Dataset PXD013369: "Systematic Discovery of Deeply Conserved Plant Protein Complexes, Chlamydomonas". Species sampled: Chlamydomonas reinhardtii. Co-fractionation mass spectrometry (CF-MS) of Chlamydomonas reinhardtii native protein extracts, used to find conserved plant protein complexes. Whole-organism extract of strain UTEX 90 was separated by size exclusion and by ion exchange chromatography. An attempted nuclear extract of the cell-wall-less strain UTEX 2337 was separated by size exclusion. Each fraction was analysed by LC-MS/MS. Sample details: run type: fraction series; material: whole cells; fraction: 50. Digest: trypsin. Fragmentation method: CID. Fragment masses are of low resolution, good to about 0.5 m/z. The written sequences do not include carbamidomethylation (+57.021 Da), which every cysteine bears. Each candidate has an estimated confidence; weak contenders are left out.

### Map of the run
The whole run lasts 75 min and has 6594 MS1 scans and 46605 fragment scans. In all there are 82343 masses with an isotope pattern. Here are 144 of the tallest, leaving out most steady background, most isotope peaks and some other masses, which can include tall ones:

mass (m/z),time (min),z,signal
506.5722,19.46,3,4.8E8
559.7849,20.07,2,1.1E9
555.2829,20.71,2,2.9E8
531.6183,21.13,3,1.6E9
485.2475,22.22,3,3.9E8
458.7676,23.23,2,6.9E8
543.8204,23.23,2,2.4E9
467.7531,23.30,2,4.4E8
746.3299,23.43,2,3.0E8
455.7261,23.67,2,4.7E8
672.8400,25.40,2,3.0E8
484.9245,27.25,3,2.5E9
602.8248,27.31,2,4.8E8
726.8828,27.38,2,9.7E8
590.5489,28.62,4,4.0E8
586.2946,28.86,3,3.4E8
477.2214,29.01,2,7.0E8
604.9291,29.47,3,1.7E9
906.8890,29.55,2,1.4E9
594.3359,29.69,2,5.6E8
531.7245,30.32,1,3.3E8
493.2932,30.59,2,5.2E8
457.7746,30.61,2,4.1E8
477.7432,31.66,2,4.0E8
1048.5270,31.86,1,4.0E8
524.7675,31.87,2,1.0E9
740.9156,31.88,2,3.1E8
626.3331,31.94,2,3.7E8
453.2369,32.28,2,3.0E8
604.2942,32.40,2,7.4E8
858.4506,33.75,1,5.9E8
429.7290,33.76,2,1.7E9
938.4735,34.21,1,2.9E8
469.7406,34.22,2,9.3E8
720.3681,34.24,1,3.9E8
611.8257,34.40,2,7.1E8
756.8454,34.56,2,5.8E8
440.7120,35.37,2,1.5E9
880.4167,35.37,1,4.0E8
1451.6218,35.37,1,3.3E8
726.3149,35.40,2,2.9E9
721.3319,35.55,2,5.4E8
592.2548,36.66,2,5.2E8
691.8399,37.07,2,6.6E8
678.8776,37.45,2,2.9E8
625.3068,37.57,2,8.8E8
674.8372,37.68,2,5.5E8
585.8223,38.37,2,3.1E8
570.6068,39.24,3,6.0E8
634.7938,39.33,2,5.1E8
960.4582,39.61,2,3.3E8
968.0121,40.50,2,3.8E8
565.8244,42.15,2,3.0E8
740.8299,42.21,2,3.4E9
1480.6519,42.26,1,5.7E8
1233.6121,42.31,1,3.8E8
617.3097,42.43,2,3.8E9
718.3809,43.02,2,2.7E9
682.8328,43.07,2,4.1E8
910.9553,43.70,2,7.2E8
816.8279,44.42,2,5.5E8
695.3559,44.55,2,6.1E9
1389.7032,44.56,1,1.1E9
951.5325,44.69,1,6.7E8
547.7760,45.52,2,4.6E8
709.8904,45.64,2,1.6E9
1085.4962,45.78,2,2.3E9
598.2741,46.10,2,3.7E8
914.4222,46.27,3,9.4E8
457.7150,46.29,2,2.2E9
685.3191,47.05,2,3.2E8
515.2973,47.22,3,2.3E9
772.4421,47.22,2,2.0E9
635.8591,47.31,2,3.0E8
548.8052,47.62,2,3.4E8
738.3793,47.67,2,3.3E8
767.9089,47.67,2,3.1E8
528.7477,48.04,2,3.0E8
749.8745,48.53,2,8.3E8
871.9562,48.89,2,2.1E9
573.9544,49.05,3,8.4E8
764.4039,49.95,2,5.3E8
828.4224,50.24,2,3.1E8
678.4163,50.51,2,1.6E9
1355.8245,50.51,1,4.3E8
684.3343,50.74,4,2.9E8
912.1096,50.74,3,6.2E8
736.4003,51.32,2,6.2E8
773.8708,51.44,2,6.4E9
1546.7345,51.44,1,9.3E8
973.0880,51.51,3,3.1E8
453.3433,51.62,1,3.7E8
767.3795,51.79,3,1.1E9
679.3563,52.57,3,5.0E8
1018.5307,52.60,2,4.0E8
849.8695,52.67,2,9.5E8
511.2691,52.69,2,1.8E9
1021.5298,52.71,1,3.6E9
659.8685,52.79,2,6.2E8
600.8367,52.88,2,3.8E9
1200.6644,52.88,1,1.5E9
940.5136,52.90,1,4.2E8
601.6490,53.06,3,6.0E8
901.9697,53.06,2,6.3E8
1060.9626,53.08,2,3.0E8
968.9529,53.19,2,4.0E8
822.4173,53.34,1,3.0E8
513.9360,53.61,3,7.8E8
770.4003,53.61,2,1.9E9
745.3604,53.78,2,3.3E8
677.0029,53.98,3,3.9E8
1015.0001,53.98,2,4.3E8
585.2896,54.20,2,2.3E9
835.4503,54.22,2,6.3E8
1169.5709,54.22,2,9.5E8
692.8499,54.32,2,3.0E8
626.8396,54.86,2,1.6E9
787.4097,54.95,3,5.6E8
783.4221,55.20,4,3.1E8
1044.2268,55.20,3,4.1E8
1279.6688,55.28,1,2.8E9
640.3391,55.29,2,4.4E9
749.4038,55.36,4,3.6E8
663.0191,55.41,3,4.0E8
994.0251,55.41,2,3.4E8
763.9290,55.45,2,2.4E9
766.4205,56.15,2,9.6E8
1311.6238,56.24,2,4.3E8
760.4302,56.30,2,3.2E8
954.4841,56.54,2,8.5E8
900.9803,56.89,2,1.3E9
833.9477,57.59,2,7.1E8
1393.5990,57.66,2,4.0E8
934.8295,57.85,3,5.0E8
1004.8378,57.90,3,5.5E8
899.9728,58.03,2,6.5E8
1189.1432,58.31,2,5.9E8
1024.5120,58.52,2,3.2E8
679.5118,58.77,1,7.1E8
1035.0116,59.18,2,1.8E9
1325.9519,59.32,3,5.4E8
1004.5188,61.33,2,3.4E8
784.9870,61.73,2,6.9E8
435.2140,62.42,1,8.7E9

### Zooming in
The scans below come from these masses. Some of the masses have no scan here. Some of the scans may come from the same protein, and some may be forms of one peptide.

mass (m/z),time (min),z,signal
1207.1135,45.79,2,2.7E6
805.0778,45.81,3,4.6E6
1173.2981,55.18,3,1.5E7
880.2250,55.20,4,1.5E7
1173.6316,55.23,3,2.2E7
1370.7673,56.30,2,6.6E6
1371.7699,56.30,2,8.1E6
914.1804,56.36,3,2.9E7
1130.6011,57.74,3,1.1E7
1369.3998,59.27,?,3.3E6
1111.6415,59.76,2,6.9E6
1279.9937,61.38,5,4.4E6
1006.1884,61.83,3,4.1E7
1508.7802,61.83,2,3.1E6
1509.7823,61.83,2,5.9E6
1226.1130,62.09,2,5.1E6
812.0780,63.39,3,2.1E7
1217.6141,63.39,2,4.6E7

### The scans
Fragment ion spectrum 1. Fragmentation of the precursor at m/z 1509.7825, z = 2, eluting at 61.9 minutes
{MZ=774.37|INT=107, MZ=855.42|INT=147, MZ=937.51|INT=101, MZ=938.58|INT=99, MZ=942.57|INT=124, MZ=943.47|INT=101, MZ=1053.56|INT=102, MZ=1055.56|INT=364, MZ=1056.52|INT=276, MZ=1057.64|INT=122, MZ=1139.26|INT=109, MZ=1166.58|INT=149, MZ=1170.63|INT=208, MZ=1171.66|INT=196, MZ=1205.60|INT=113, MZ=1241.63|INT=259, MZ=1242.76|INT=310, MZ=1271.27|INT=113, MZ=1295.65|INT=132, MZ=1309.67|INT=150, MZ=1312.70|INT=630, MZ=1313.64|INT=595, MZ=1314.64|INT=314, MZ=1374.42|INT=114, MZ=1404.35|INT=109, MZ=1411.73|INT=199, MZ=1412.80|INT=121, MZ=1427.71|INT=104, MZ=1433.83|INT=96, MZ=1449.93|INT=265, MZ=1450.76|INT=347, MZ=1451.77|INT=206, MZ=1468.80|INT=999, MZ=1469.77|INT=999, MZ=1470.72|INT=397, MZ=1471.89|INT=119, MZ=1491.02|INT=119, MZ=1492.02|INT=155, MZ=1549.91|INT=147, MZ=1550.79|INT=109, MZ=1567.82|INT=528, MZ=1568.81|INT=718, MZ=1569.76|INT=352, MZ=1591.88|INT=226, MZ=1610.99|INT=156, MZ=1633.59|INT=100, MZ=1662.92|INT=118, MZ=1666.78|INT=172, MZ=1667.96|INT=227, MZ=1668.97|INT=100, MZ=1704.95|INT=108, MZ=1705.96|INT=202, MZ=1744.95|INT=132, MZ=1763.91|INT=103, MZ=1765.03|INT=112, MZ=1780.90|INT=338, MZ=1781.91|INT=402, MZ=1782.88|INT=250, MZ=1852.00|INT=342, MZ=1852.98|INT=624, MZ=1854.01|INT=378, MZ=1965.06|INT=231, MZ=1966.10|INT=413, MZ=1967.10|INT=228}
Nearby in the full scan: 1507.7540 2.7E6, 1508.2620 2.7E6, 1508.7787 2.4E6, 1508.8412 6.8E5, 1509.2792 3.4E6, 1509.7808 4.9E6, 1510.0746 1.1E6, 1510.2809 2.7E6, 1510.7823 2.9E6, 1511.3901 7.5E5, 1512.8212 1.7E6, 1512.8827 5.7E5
Peptide call: FVTELALYDIANVVGVAADLSHCNTPVK selected as M+2
Posterior probability: 0.65
Other possibilities: FVTELALYDIAN[+0.9840]VVGVAADLSHCNTPVK selected as M+1 (0.35)
The 1 Da shift has two readings: isotope or deamidation.
Protein: malate dehydrogenase (MDH2, P93106)
Fragment assignments (best match): 855.42 is y7, 942.57 is y8, 1055.56 is y9, 1170.63 is y10, 1241.63 is y11, 1312.70 is y12, 1411.73 is y13, 1468.80 is y14, 1567.82 is y15, 1666.78 is y16, 1780.90 is y17, 1852.00 is y18, 1965.06 is y19, 774.37 is b7, 937.51 is b8, 1449.93 is b13, 1704.95 is b16, 1295.65 is y12-NH3, 1763.91 is y17-NH3, 1056.52 is y9 isotope, 1313.64 is y12 isotope, 1412.80 is y13 isotope, 1469.77 is y14 isotope, 1765.03 is y17-NH3 isotope, 1781.91 is y17 isotope

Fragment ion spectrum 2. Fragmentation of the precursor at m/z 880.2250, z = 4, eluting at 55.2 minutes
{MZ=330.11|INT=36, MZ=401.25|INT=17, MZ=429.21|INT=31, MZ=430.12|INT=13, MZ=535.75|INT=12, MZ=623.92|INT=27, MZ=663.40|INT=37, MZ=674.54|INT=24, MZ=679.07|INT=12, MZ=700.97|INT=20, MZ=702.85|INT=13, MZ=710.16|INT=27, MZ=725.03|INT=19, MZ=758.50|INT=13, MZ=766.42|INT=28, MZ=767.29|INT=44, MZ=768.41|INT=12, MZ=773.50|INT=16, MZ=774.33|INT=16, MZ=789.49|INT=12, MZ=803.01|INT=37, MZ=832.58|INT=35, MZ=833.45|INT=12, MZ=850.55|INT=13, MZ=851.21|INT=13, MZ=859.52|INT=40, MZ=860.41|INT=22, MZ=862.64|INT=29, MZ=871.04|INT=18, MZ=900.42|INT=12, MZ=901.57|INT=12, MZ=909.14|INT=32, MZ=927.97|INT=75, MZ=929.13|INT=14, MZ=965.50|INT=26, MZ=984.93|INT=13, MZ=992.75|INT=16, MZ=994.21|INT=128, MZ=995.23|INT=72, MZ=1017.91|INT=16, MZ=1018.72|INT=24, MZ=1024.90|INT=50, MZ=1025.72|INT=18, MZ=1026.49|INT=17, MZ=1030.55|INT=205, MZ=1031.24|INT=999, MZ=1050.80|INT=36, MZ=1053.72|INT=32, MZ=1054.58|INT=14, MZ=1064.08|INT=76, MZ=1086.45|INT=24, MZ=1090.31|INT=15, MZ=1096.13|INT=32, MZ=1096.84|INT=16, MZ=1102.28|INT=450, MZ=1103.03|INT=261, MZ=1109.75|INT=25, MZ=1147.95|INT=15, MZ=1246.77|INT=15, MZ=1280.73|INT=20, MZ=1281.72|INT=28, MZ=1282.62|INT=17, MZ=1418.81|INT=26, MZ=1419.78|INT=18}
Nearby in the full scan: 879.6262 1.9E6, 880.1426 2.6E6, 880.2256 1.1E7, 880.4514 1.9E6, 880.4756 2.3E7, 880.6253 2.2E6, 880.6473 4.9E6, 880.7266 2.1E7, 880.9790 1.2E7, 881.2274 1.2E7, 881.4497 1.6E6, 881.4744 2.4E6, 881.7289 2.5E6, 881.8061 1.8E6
Peptide call: DVDVPVIGGHAGSTILPLLSQTTPPVTFTEAEKK
Posterior probability: 0.90
Other possibilities: none found
Protein: malate dehydrogenase (MDH2, P93106)
Fragment assignments: 623.92 is y11^2, 674.54 is y12^2, 832.58 is y15^2, 994.21 is y18^2, 1050.80 is y19^2, 1030.55 is y30^3, 1102.28 is y32^3, 330.11 is b3, 429.21 is b4, 1418.81 is b15, 710.16 is b15^2, 862.64 is b18-H2O^2, 430.12 is b4 isotope, 1419.78 is b15 isotope

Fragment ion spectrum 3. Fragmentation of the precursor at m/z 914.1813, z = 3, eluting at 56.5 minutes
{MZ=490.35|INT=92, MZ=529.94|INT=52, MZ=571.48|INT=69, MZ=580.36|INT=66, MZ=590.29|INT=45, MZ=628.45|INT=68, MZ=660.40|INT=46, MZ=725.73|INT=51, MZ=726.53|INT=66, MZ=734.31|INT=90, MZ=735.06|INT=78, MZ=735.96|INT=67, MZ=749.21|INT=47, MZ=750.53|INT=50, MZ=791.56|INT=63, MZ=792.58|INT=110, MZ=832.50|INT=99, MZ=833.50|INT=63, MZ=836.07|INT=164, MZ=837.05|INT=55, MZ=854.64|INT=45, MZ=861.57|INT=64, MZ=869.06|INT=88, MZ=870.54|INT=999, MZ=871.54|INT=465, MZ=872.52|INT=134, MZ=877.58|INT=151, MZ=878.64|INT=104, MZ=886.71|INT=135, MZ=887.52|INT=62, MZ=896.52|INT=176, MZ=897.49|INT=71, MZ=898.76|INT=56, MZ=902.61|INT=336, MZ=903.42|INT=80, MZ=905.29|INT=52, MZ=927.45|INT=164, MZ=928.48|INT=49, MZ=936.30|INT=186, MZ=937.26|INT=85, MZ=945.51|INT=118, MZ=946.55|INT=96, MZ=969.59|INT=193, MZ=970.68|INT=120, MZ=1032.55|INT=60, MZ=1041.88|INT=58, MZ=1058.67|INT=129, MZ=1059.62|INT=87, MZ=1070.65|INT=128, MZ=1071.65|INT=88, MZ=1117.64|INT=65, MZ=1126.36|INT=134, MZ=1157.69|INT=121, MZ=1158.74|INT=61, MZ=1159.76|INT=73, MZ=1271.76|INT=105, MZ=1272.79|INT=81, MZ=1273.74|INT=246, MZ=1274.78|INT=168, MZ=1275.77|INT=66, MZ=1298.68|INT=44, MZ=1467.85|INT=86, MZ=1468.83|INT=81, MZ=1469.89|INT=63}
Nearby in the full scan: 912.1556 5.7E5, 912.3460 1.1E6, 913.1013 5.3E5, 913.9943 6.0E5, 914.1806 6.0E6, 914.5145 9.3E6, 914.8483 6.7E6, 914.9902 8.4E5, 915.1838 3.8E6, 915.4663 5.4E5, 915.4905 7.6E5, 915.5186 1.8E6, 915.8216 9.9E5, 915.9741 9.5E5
Peptide call: HAPNAVLEIITNPVNSTVPIAVETLK
Posterior probability: 0.99
Other possibilities: none found
Protein: malate dehydrogenase (MDH2, P93106)
Fragment assignments: 490.35 is y4, 660.40 is y6, 870.54 is y8, 969.59 is y9, 1070.65 is y10, 1157.69 is y11, 1271.76 is y12, 1467.85 is y14, 734.31 is y14^2, 791.56 is y15^2, 898.76 is y17^2, 590.29 is b6, 832.50 is b8, 945.51 is b9, 1058.67 is b10, 529.94 is b10^2, 1159.76 is b11, 580.36 is b11^2, 1273.74 is b12, 792.58 is b15^2, 836.07 is b16^2, 886.71 is b17^2, 936.30 is b18^2, 1126.36 is b22^2, 877.58 is b17-H2O^2, 833.50 is b8 isotope, 871.54 is y8 isotope, 970.68 is y9 isotope, 1059.62 is b10 isotope, 1071.65 is y10 isotope, 1158.74 is y11 isotope, 1272.79 is y12 isotope, 1274.78 is b12 isotope, 1468.83 is y14 isotope

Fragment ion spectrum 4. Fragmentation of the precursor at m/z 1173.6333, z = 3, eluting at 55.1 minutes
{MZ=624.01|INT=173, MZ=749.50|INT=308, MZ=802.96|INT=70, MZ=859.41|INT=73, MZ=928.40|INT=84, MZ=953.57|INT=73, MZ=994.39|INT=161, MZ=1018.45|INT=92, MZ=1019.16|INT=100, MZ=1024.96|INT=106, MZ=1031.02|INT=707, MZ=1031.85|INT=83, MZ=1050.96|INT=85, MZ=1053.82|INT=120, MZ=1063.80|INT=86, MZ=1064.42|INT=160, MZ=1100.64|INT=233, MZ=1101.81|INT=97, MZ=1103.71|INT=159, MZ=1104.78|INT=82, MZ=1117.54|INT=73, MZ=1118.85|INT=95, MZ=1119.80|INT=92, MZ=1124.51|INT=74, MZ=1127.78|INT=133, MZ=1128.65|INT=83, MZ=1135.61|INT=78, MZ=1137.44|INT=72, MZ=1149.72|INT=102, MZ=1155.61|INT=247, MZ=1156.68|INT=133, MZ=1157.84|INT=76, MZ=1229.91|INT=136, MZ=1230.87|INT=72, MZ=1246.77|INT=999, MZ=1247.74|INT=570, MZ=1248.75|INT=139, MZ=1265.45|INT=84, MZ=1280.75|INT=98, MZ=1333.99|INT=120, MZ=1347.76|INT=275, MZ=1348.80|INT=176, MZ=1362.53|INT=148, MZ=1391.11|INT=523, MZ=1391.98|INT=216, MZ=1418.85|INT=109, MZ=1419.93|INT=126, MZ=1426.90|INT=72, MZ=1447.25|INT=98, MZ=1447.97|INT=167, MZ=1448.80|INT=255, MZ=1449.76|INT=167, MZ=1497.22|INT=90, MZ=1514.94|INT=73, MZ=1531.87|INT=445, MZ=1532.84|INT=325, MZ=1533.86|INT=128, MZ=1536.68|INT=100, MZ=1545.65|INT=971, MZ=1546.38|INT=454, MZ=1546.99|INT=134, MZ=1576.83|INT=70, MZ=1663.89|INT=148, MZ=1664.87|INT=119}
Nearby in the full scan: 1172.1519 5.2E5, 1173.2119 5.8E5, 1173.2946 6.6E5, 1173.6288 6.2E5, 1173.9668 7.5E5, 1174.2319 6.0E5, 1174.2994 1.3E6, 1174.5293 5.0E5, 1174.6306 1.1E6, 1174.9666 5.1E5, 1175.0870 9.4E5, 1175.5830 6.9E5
Peptide call: DVDVPVIGGHAGSTILPLLSQTTPPVTFTEAEKK selected as M+1
Posterior probability: 0.98
Other possibilities: none found
Protein: malate dehydrogenase (MDH2, P93106)
Fragment assignments: 953.57 is y8, 1149.72 is y10, 1246.77 is y11, 624.01 is y11^2, 1347.76 is y12, 1448.80 is y13, 1576.83 is y14, 1663.89 is y15, 994.39 is y18^2, 1050.96 is y19^2, 1229.91 is y23^2, 1265.45 is y24^2, 1362.53 is y26^2, 1391.11 is y27^2, 1447.25 is y28^2, 1497.22 is y29^2, 1545.65 is y30^2, 1031.02 is y30^3, 1063.80 is y31^3, 1117.54 is b12, 1418.85 is b15, 1531.87 is b16, 928.40 is b19^2, 1127.78 is b23-H2O^2, 1333.99 is y25^2 or b27^2, 1247.74 is y11 isotope, 1348.80 is y12 isotope, 1449.76 is y13 isotope, 1532.84 is b16 isotope, 1664.87 is y15 isotope

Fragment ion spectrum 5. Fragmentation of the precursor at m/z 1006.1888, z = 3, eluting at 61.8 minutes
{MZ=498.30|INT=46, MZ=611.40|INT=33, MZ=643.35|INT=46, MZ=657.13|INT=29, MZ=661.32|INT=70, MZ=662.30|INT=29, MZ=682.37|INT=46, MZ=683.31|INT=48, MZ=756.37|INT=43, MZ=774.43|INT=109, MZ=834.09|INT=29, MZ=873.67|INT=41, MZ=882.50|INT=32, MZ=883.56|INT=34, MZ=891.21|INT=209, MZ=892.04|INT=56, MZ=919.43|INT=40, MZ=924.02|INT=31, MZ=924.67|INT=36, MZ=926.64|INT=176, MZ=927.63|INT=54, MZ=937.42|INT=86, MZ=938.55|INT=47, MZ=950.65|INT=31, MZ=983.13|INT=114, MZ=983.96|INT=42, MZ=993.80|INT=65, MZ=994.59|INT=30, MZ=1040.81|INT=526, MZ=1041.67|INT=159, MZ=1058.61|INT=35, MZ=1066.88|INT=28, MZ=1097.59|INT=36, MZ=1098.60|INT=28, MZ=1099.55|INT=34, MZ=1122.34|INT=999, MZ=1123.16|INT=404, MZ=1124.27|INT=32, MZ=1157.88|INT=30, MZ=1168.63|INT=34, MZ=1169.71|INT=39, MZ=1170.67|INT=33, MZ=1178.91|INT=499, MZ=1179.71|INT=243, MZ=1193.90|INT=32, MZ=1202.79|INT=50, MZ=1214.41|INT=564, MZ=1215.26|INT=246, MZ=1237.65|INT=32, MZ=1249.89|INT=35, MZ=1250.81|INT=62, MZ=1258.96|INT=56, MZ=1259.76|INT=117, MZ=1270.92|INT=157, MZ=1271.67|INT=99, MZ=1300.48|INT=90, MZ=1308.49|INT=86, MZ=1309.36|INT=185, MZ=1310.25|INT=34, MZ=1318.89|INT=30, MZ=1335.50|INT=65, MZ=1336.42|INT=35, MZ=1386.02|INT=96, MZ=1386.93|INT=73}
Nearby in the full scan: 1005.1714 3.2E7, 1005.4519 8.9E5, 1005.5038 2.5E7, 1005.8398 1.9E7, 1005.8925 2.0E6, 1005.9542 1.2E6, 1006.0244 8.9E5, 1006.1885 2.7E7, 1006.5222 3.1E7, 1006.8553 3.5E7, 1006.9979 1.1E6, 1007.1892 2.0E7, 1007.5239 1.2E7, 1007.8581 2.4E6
Peptide call: FVTELALYDIANVVGVAADLSHCNTPVK
Posterior probability: 0.90
Other possibilities: none found
Protein: malate dehydrogenase (MDH2, P93106)
Fragment assignments: 834.09 is y16^2, 891.21 is y17^2, 926.64 is y18^2, 983.13 is y19^2, 1040.81 is y20^2, 1122.34 is y21^2, 1178.91 is y22^2, 1214.41 is y23^2, 1270.92 is y24^2, 661.32 is b6, 774.43 is b7, 937.42 is b8, 643.35 is b6-H2O, 756.37 is b7-H2O, 919.43 is b8-H2O, 1386.02 is y26^2 or b26^2, 662.30 is b6 isotope, 938.55 is b8 isotope

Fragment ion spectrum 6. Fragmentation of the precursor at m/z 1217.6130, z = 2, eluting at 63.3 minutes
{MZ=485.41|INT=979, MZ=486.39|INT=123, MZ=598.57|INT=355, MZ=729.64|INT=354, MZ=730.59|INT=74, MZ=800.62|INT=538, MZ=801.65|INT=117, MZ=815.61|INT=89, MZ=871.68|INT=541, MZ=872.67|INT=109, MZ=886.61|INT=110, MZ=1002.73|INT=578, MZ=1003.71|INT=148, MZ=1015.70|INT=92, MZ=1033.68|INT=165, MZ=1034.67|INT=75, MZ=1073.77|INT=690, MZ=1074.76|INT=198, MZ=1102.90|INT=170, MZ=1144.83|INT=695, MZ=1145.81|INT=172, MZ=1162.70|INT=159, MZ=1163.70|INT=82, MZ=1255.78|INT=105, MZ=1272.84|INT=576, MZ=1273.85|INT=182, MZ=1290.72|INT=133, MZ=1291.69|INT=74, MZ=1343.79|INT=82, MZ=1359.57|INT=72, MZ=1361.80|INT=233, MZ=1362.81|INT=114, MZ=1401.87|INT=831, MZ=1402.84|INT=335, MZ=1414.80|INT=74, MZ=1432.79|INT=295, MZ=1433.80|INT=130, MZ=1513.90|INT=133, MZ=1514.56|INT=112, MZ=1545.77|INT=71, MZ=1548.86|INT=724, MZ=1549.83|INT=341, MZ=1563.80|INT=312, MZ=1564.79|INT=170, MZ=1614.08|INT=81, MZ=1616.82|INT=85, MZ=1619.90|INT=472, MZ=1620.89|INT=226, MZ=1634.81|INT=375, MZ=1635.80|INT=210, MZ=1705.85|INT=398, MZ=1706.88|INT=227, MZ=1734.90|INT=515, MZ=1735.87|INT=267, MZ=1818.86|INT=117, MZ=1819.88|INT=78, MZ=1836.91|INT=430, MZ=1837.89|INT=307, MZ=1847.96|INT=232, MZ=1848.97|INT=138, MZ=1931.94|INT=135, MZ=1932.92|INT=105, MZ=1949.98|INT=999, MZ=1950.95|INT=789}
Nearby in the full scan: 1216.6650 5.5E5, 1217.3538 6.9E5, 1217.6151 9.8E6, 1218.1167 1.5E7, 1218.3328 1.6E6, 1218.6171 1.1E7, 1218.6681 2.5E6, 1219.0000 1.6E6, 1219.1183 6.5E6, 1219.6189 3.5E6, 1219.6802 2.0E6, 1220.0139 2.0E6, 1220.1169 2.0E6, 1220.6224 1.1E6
Peptide call: VMGLGELDAFEQAAMAAMLPQLK
Posterior probability: 0.99
Other possibilities: none found
Protein: malate dehydrogenase (MDH2, P93106)
Fragment assignments: 485.41 is y4, 598.57 is y5, 729.64 is y6, 800.62 is y7, 871.68 is y8, 1002.73 is y9, 1073.77 is y10, 1144.83 is y11, 1272.84 is y12, 1401.87 is y13, 1548.86 is y14, 1619.90 is y15, 1734.90 is y16, 1847.96 is y17, 1102.90 is y21^2, 815.61 is b8, 886.61 is b9, 1033.68 is b10, 1162.70 is b11, 1290.72 is b12, 1361.80 is b13, 1432.79 is b14, 1563.80 is b15, 1634.81 is b16, 1705.85 is b17, 1836.91 is b18, 1949.98 is b19, 1255.78 is y12-NH3, 1015.70 is b10-H2O, 1343.79 is b13-H2O, 1414.80 is b14-H2O, 1545.77 is b15-H2O, 1616.82 is b16-H2O, 1818.86 is b18-H2O, 1931.94 is b19-H2O, 486.39 is y4 isotope, 730.59 is y6 isotope, 801.65 is y7 isotope, 872.67 is y8 isotope, 1003.71 is y9 isotope, 1034.67 is b10 isotope, 1074.76 is y10 isotope, 1145.81 is y11 isotope, 1163.70 is b11 isotope, 1273.85 is y12 isotope, 1291.69 is b12 isotope, 1362.81 is b13 isotope, 1402.84 is y13 isotope, 1433.80 is b14 isotope, 1549.83 is y14 isotope, 1564.79 is b15 isotope, 1620.89 is y15 isotope, 1635.80 is b16 isotope, 1706.88 is b17 isotope, 1735.87 is y16 isotope, 1837.89 is b18 isotope, 1848.97 is y17 isotope, 1932.92 is b19-H2O isotope, 1950.95 is b19 isotope

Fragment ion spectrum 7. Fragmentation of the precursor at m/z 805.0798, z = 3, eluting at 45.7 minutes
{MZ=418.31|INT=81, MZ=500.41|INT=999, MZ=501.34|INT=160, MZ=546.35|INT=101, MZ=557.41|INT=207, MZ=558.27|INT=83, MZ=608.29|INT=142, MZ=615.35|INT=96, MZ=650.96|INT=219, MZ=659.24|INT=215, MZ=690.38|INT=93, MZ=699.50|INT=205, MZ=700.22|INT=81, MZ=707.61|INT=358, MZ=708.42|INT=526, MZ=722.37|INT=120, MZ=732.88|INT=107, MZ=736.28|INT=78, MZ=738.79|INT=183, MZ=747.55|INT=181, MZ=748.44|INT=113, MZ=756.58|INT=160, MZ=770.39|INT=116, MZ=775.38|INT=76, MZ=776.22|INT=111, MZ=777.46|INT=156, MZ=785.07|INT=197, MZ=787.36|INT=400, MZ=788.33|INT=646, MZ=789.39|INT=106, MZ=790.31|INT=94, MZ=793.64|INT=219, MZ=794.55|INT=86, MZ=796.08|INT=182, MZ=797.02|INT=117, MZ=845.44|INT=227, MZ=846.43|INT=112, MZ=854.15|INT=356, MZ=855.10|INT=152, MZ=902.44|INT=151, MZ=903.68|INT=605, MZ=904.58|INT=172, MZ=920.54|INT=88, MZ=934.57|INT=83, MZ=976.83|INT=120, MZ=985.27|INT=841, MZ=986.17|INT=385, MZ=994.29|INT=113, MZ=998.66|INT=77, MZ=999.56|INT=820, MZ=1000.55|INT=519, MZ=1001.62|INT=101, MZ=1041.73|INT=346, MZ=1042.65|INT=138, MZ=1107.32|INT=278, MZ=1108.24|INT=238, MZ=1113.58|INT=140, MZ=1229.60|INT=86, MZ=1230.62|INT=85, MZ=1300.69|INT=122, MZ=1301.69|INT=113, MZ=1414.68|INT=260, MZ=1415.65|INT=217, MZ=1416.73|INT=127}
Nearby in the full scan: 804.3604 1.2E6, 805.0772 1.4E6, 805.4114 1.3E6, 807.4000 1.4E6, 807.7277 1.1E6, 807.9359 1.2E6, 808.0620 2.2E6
Peptide call: AEMLYVNVHTAANPGGEIQGTLK
Posterior probability: 0.99
Other possibilities: none found
Protein: CHRD domain-containing protein (CHLRE_12g533150v5, A8IVS3)
Fragment assignments: 418.31 is y4, 546.35 is y5, 659.24 is y6, 788.33 is y7, 845.44 is y8, 902.44 is y9, 999.56 is y10, 500.41 is y10^2, 1113.58 is y11, 557.41 is y11^2, 854.15 is y17^2, 903.68 is y18^2, 985.27 is y19^2, 1041.73 is y20^2, 1107.32 is y21^2, 608.29 is b5, 920.54 is b8, 1229.60 is b11, 615.35 is b11^2, 1300.69 is b12, 650.96 is b12^2, 1414.68 is b13, 756.58 is b14^2, 785.07 is b15^2, 934.57 is b18^2, 998.66 is b19^2, 770.39 is y7-H2O, 775.38 is y22-H2O^3, 707.61 is b13^2 or b6, 747.55 is y15^2 or b14-H2O^2, 789.39 is y7 isotope, 846.43 is y8 isotope, 1000.55 is y10 isotope, 1301.69 is b12 isotope, 1415.65 is b13 isotope

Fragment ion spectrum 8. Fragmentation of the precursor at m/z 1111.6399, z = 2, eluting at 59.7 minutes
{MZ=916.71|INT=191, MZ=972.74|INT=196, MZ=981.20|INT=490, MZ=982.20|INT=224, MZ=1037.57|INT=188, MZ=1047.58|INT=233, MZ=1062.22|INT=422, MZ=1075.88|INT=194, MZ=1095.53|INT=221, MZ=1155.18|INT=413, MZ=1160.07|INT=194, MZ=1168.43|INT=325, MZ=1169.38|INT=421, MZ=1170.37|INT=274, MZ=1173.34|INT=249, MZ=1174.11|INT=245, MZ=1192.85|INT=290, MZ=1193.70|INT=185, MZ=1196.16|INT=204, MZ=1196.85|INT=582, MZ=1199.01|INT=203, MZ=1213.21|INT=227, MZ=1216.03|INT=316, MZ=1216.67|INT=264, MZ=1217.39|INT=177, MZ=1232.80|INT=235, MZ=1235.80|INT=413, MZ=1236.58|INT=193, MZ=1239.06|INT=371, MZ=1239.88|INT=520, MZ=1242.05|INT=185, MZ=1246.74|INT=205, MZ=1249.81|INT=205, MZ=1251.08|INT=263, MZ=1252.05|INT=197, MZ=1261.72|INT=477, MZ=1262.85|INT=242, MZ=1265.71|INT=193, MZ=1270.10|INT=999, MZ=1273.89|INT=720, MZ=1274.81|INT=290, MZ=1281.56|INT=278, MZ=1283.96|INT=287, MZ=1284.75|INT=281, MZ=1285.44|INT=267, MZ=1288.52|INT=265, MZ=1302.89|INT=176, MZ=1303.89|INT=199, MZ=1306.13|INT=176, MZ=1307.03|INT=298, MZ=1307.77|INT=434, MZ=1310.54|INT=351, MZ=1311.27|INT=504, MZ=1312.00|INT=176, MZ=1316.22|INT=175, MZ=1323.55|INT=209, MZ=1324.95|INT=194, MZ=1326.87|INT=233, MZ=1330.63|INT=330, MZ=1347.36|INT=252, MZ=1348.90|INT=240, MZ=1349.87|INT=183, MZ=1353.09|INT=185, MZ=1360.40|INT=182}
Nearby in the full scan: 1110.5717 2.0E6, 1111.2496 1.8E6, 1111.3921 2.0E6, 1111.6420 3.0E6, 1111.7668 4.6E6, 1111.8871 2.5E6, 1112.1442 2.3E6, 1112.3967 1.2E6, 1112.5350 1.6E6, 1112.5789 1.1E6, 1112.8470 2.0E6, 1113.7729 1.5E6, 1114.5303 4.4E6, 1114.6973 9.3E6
Peptide call: no confident match

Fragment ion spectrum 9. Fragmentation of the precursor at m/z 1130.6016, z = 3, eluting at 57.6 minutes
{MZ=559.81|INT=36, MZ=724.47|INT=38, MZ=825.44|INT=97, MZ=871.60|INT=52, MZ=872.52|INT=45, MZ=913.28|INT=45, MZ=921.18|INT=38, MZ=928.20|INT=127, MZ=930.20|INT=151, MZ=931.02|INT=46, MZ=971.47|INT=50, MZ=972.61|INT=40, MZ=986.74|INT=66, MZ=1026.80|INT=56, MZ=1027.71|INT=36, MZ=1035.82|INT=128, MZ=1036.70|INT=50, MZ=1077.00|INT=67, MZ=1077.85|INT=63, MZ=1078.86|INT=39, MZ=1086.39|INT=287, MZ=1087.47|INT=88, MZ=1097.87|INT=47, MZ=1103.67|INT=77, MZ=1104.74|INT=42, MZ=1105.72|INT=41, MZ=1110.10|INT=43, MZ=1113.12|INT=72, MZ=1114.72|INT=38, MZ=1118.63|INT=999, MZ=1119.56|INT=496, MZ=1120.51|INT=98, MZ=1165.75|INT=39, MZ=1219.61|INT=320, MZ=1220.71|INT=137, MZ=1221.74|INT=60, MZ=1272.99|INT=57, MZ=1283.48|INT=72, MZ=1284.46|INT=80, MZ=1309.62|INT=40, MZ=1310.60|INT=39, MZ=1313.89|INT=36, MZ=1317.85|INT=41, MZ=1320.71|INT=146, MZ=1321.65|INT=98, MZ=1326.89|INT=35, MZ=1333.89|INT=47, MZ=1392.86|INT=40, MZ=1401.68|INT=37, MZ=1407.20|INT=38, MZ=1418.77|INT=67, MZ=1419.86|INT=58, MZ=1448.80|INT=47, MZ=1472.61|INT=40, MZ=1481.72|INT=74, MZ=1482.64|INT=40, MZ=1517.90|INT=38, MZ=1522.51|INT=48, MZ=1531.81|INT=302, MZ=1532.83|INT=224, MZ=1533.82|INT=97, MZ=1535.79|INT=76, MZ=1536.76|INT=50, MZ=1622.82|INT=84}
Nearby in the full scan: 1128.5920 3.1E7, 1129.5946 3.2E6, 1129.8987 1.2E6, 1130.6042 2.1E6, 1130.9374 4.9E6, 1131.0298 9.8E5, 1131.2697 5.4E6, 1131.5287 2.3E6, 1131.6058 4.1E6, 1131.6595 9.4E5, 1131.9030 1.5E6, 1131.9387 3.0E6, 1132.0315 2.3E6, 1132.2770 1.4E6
Relative to scan 2, this peptide measures about 128.09 Da lighter. Recurring here: that scan's b15. Shifted by that mass, divided by the ion's charge: that scan's y18^2 to 930.20 (y17^2 here), y19^2 to 986.74 (y18^2 here).
Peptide call: DVDVPVIGGHAGSTILPLLSQTTPPVTFTEAEK
Posterior probability: 0.99
Other possibilities: none found
Protein: malate dehydrogenase (MDH2, P93106)
Fragment assignments: 724.47 is y6, 825.44 is y7, 1118.63 is y10, 1219.61 is y11, 1320.71 is y12, 1448.80 is y13, 1535.79 is y14, 930.20 is y17^2, 986.74 is y18^2, 1165.75 is y22^2, 1326.89 is y26^2, 1418.77 is b15, 1531.81 is b16, 871.60 is b18^2, 928.20 is b19^2, 1035.82 is b21^2, 1086.39 is b22^2, 1283.48 is b26^2, 1333.89 is b27^2, 1407.20 is b28^2, 1622.82 is b32^2, 1119.56 is y10 isotope, 1220.71 is y11 isotope, 1321.65 is y12 isotope, 1419.86 is b15 isotope, 1532.83 is b16 isotope, 1536.76 is y14 isotope

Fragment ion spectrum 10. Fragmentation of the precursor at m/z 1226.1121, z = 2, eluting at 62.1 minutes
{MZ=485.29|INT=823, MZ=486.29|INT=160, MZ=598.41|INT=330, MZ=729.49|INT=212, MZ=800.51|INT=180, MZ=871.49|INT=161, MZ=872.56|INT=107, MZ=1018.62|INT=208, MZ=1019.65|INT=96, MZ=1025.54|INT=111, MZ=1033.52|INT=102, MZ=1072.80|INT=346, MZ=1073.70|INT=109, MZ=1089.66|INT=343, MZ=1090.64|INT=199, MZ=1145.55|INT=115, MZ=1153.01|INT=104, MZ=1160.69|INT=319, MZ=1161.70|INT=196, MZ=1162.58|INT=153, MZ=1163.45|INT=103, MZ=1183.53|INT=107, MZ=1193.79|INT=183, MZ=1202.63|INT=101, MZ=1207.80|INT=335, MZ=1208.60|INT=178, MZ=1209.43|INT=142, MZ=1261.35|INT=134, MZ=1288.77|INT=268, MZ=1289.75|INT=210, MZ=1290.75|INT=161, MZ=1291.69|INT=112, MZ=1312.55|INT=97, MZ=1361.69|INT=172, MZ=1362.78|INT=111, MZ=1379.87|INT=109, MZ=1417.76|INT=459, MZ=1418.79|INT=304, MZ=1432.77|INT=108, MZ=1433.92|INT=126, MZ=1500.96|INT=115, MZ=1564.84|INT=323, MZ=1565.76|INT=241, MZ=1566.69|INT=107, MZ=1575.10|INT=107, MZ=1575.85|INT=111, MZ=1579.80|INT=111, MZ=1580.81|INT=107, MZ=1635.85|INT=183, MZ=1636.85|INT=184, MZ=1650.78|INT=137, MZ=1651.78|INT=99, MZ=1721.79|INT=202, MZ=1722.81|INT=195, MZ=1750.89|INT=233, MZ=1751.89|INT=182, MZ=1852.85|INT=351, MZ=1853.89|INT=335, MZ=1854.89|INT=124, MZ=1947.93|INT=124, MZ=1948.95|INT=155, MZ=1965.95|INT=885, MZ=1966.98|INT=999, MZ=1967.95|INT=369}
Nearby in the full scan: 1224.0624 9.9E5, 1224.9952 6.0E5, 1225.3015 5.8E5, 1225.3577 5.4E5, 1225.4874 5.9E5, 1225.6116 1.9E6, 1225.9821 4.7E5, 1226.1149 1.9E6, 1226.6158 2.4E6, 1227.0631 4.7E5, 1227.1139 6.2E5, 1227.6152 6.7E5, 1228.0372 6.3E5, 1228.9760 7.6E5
Peptide call: VMGLGELDAFEQAAM[+15.9949]AAMLPQLK selected as M+1
Posterior probability: 0.99
Other possibilities: none found
Protein: malate dehydrogenase (MDH2, P93106)
Fragment assignments: 485.29 is y4, 598.41 is y5, 729.49 is y6, 800.51 is y7, 871.49 is y8, 1018.62 is y9, 1089.66 is y10, 1160.69 is y11, 1288.77 is y12, 1417.76 is y13, 1564.84 is y14, 1635.85 is y15, 1750.89 is y16, 1025.54 is y19^2, 1033.52 is b10, 1361.69 is b13, 1432.77 is b14, 1579.80 is b15, 1650.78 is b16, 1721.79 is b17, 1852.85 is b18, 1965.95 is b19, 1947.93 is b19-H2O, 486.29 is y4 isotope, 872.56 is y8 isotope, 1019.65 is y9 isotope, 1090.64 is y10 isotope, 1161.70 is y11 isotope, 1289.75 is y12 isotope, 1362.78 is b13 isotope, 1418.79 is y13 isotope, 1565.76 is y14 isotope, 1580.81 is b15 isotope, 1636.85 is y15 isotope, 1651.78 is b16 isotope, 1722.81 is b17 isotope, 1751.89 is y16 isotope, 1853.89 is b18 isotope, 1966.98 is b19 isotope

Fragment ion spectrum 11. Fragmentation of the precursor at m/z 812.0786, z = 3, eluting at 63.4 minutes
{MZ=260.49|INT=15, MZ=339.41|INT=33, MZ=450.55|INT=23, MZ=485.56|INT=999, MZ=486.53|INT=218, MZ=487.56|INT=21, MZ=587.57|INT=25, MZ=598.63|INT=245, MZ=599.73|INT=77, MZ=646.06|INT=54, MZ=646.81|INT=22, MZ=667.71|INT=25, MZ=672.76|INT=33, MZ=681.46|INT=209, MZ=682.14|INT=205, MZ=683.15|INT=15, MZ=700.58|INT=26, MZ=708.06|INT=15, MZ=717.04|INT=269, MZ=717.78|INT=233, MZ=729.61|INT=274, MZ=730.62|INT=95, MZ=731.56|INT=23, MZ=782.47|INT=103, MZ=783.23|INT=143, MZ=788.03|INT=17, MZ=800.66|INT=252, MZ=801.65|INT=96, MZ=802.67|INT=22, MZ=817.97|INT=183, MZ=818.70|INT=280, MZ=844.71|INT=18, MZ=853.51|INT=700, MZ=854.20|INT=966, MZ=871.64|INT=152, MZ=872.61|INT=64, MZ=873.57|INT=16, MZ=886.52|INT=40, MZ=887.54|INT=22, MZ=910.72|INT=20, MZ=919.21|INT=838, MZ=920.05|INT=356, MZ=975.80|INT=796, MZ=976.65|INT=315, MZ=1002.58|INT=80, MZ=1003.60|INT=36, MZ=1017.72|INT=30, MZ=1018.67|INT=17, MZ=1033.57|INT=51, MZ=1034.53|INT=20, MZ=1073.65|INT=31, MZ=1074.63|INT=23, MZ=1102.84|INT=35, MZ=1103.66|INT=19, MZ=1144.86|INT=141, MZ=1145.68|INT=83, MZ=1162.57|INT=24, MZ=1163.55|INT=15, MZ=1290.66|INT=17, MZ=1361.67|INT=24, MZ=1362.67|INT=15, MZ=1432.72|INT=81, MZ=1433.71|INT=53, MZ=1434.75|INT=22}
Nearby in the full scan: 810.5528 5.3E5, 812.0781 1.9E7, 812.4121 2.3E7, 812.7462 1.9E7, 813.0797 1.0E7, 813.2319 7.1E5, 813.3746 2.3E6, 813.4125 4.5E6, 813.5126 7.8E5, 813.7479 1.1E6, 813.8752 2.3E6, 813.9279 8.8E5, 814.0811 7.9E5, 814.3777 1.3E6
The same neutral mass as scan 6, at another charge and at about the same time. Shared peaks include that scan's y4, y5, y6, y7, y8, y9, y10 and y21^2.
Peptide call: VMGLGELDAFEQAAMAAMLPQLK
Posterior probability: 0.99
Other possibilities: none found
Protein: malate dehydrogenase (MDH2, P93106)
Fragment assignments: 485.56 is y4, 598.63 is y5, 729.61 is y6, 800.66 is y7, 871.64 is y8, 1002.58 is y9, 1073.65 is y10, 1017.72 is y19^2, 1102.84 is y21^2, 587.57 is b6, 700.58 is b7, 886.52 is b9, 1033.57 is b10, 1162.57 is b11, 646.06 is b12^2, 1361.67 is b13, 681.46 is b13^2, 1432.72 is b14, 717.04 is b14^2, 782.47 is b15^2, 817.97 is b16^2, 853.51 is b17^2, 919.21 is b18^2, 975.80 is b19^2, 1144.86 is y11 or b22^2, 486.53 is y4 isotope, 599.73 is y5 isotope, 730.62 is y6 isotope, 801.65 is y7 isotope, 872.61 is y8 isotope, 887.54 is b9 isotope, 1003.60 is y9 isotope, 1034.53 is b10 isotope, 1074.63 is y10 isotope, 1163.55 is b11 isotope, 1362.67 is b13 isotope, 1433.71 is b14 isotope

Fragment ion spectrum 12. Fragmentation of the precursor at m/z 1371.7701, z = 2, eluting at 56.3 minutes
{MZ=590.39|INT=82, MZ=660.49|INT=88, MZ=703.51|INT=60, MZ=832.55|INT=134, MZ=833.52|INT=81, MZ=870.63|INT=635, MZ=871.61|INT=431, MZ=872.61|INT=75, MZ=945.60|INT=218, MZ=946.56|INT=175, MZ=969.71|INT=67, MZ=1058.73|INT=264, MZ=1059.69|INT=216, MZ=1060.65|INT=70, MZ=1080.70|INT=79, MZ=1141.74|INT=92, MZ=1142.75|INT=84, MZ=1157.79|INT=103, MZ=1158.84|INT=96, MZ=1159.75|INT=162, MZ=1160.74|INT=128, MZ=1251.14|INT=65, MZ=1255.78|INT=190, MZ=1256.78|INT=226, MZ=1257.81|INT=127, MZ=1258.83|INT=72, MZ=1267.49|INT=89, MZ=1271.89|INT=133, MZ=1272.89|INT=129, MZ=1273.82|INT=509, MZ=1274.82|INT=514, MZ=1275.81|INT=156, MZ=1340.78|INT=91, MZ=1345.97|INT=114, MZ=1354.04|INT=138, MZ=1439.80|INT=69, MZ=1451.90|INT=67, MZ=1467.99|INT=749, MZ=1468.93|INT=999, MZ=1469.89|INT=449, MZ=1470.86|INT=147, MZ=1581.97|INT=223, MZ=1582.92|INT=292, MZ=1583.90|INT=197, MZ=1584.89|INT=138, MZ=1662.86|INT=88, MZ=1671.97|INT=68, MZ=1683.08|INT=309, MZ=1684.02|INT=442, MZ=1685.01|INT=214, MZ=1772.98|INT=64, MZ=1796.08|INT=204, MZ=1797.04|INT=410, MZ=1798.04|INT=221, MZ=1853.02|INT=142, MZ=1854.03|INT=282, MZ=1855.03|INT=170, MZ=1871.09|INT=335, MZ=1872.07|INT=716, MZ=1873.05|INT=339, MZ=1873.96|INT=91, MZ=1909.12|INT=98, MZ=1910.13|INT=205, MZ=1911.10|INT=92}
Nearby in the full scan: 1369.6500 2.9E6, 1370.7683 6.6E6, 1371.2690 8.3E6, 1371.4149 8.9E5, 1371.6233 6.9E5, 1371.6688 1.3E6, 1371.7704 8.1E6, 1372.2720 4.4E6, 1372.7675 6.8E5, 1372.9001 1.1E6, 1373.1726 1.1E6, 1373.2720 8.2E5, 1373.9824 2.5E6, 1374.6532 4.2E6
Peptide call: HAPNAVLEIITNPVNSTVPIAVETLK selected as M+2
Posterior probability: 0.60
Other possibilities: HAPNAVLEIITN[+0.9840]PVNSTVPIAVETLK selected as M+1 (0.20); HAPNAVLEIITNPVN[+0.9840]STVPIAVETLK selected as M+1 (0.15)
The 1 Da shift has two readings: isotope or deamidation.
Protein: malate dehydrogenase (MDH2, P93106)
Fragment assignments (best match): 660.49 is y6, 870.63 is y8, 969.71 is y9, 1157.79 is y11, 1271.89 is y12, 1467.99 is y14, 1581.97 is y15, 1683.08 is y16, 1796.08 is y17, 1909.12 is y18, 590.39 is b6, 703.51 is b7, 832.55 is b8, 945.60 is b9, 1058.73 is b10, 1159.75 is b11, 1273.82 is b12, 1871.09 is b18, 1141.74 is b11-H2O, 1255.78 is b12-H2O, 1256.78 is b12-NH3, 1451.90 is b14-H2O, 1853.02 is b18-H2O, 1854.03 is b18-NH3, 833.52 is b8 isotope, 871.61 is y8 isotope, 1059.69 is b10 isotope, 1160.74 is b11 isotope, 1257.81 is b12-NH3 isotope, 1272.89 is y12 isotope, 1274.82 is b12 isotope, 1855.03 is b18-NH3 isotope

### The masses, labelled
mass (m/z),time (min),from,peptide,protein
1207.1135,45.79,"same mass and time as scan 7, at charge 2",AEMLYVNVHTAANPGGEIQGTLK,CHRD domain-containing protein (A8IVS3)
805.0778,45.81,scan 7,AEMLYVNVHTAANPGGEIQGTLK,CHRD domain-containing protein (A8IVS3)
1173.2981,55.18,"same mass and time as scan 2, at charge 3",DVDVPVIGGHAGSTILPLLSQTTPPVTFTEAEKK,MDH2
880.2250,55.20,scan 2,DVDVPVIGGHAGSTILPLLSQTTPPVTFTEAEKK,MDH2
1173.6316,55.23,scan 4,DVDVPVIGGHAGSTILPLLSQTTPPVTFTEAEKK selected as M+1,MDH2
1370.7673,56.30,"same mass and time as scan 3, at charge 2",HAPNAVLEIITNPVNSTVPIAVETLK,MDH2
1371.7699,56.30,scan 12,HAPNAVLEIITNPVNSTVPIAVETLK selected as M+2 (uncertain),MDH2
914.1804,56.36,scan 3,HAPNAVLEIITNPVNSTVPIAVETLK,MDH2
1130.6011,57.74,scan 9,DVDVPVIGGHAGSTILPLLSQTTPPVTFTEAEK,MDH2
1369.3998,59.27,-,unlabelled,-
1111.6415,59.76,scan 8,unlabelled,-
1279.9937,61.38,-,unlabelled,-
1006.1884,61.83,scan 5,FVTELALYDIANVVGVAADLSHCNTPVK,MDH2
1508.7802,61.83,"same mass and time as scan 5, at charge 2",FVTELALYDIANVVGVAADLSHCNTPVK,MDH2
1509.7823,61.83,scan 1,FVTELALYDIANVVGVAADLSHCNTPVK selected as M+2 (uncertain),MDH2
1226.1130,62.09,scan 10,VMGLGELDAFEQAAM[+15.9949]AAMLPQLK selected as M+1,MDH2
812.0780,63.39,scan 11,VMGLGELDAFEQAAMAAMLPQLK,MDH2
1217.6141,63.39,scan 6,VMGLGELDAFEQAAMAAMLPQLK,MDH2

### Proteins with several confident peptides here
- Scans 1, 2, 3, 4, 5, 6, 9, 10, 11 and 12: 5 peptides of malate dehydrogenase (MDH2, P93106). These scans cover residues 61-88, 143-168, 203-236 and 315-337 of its 355 residues.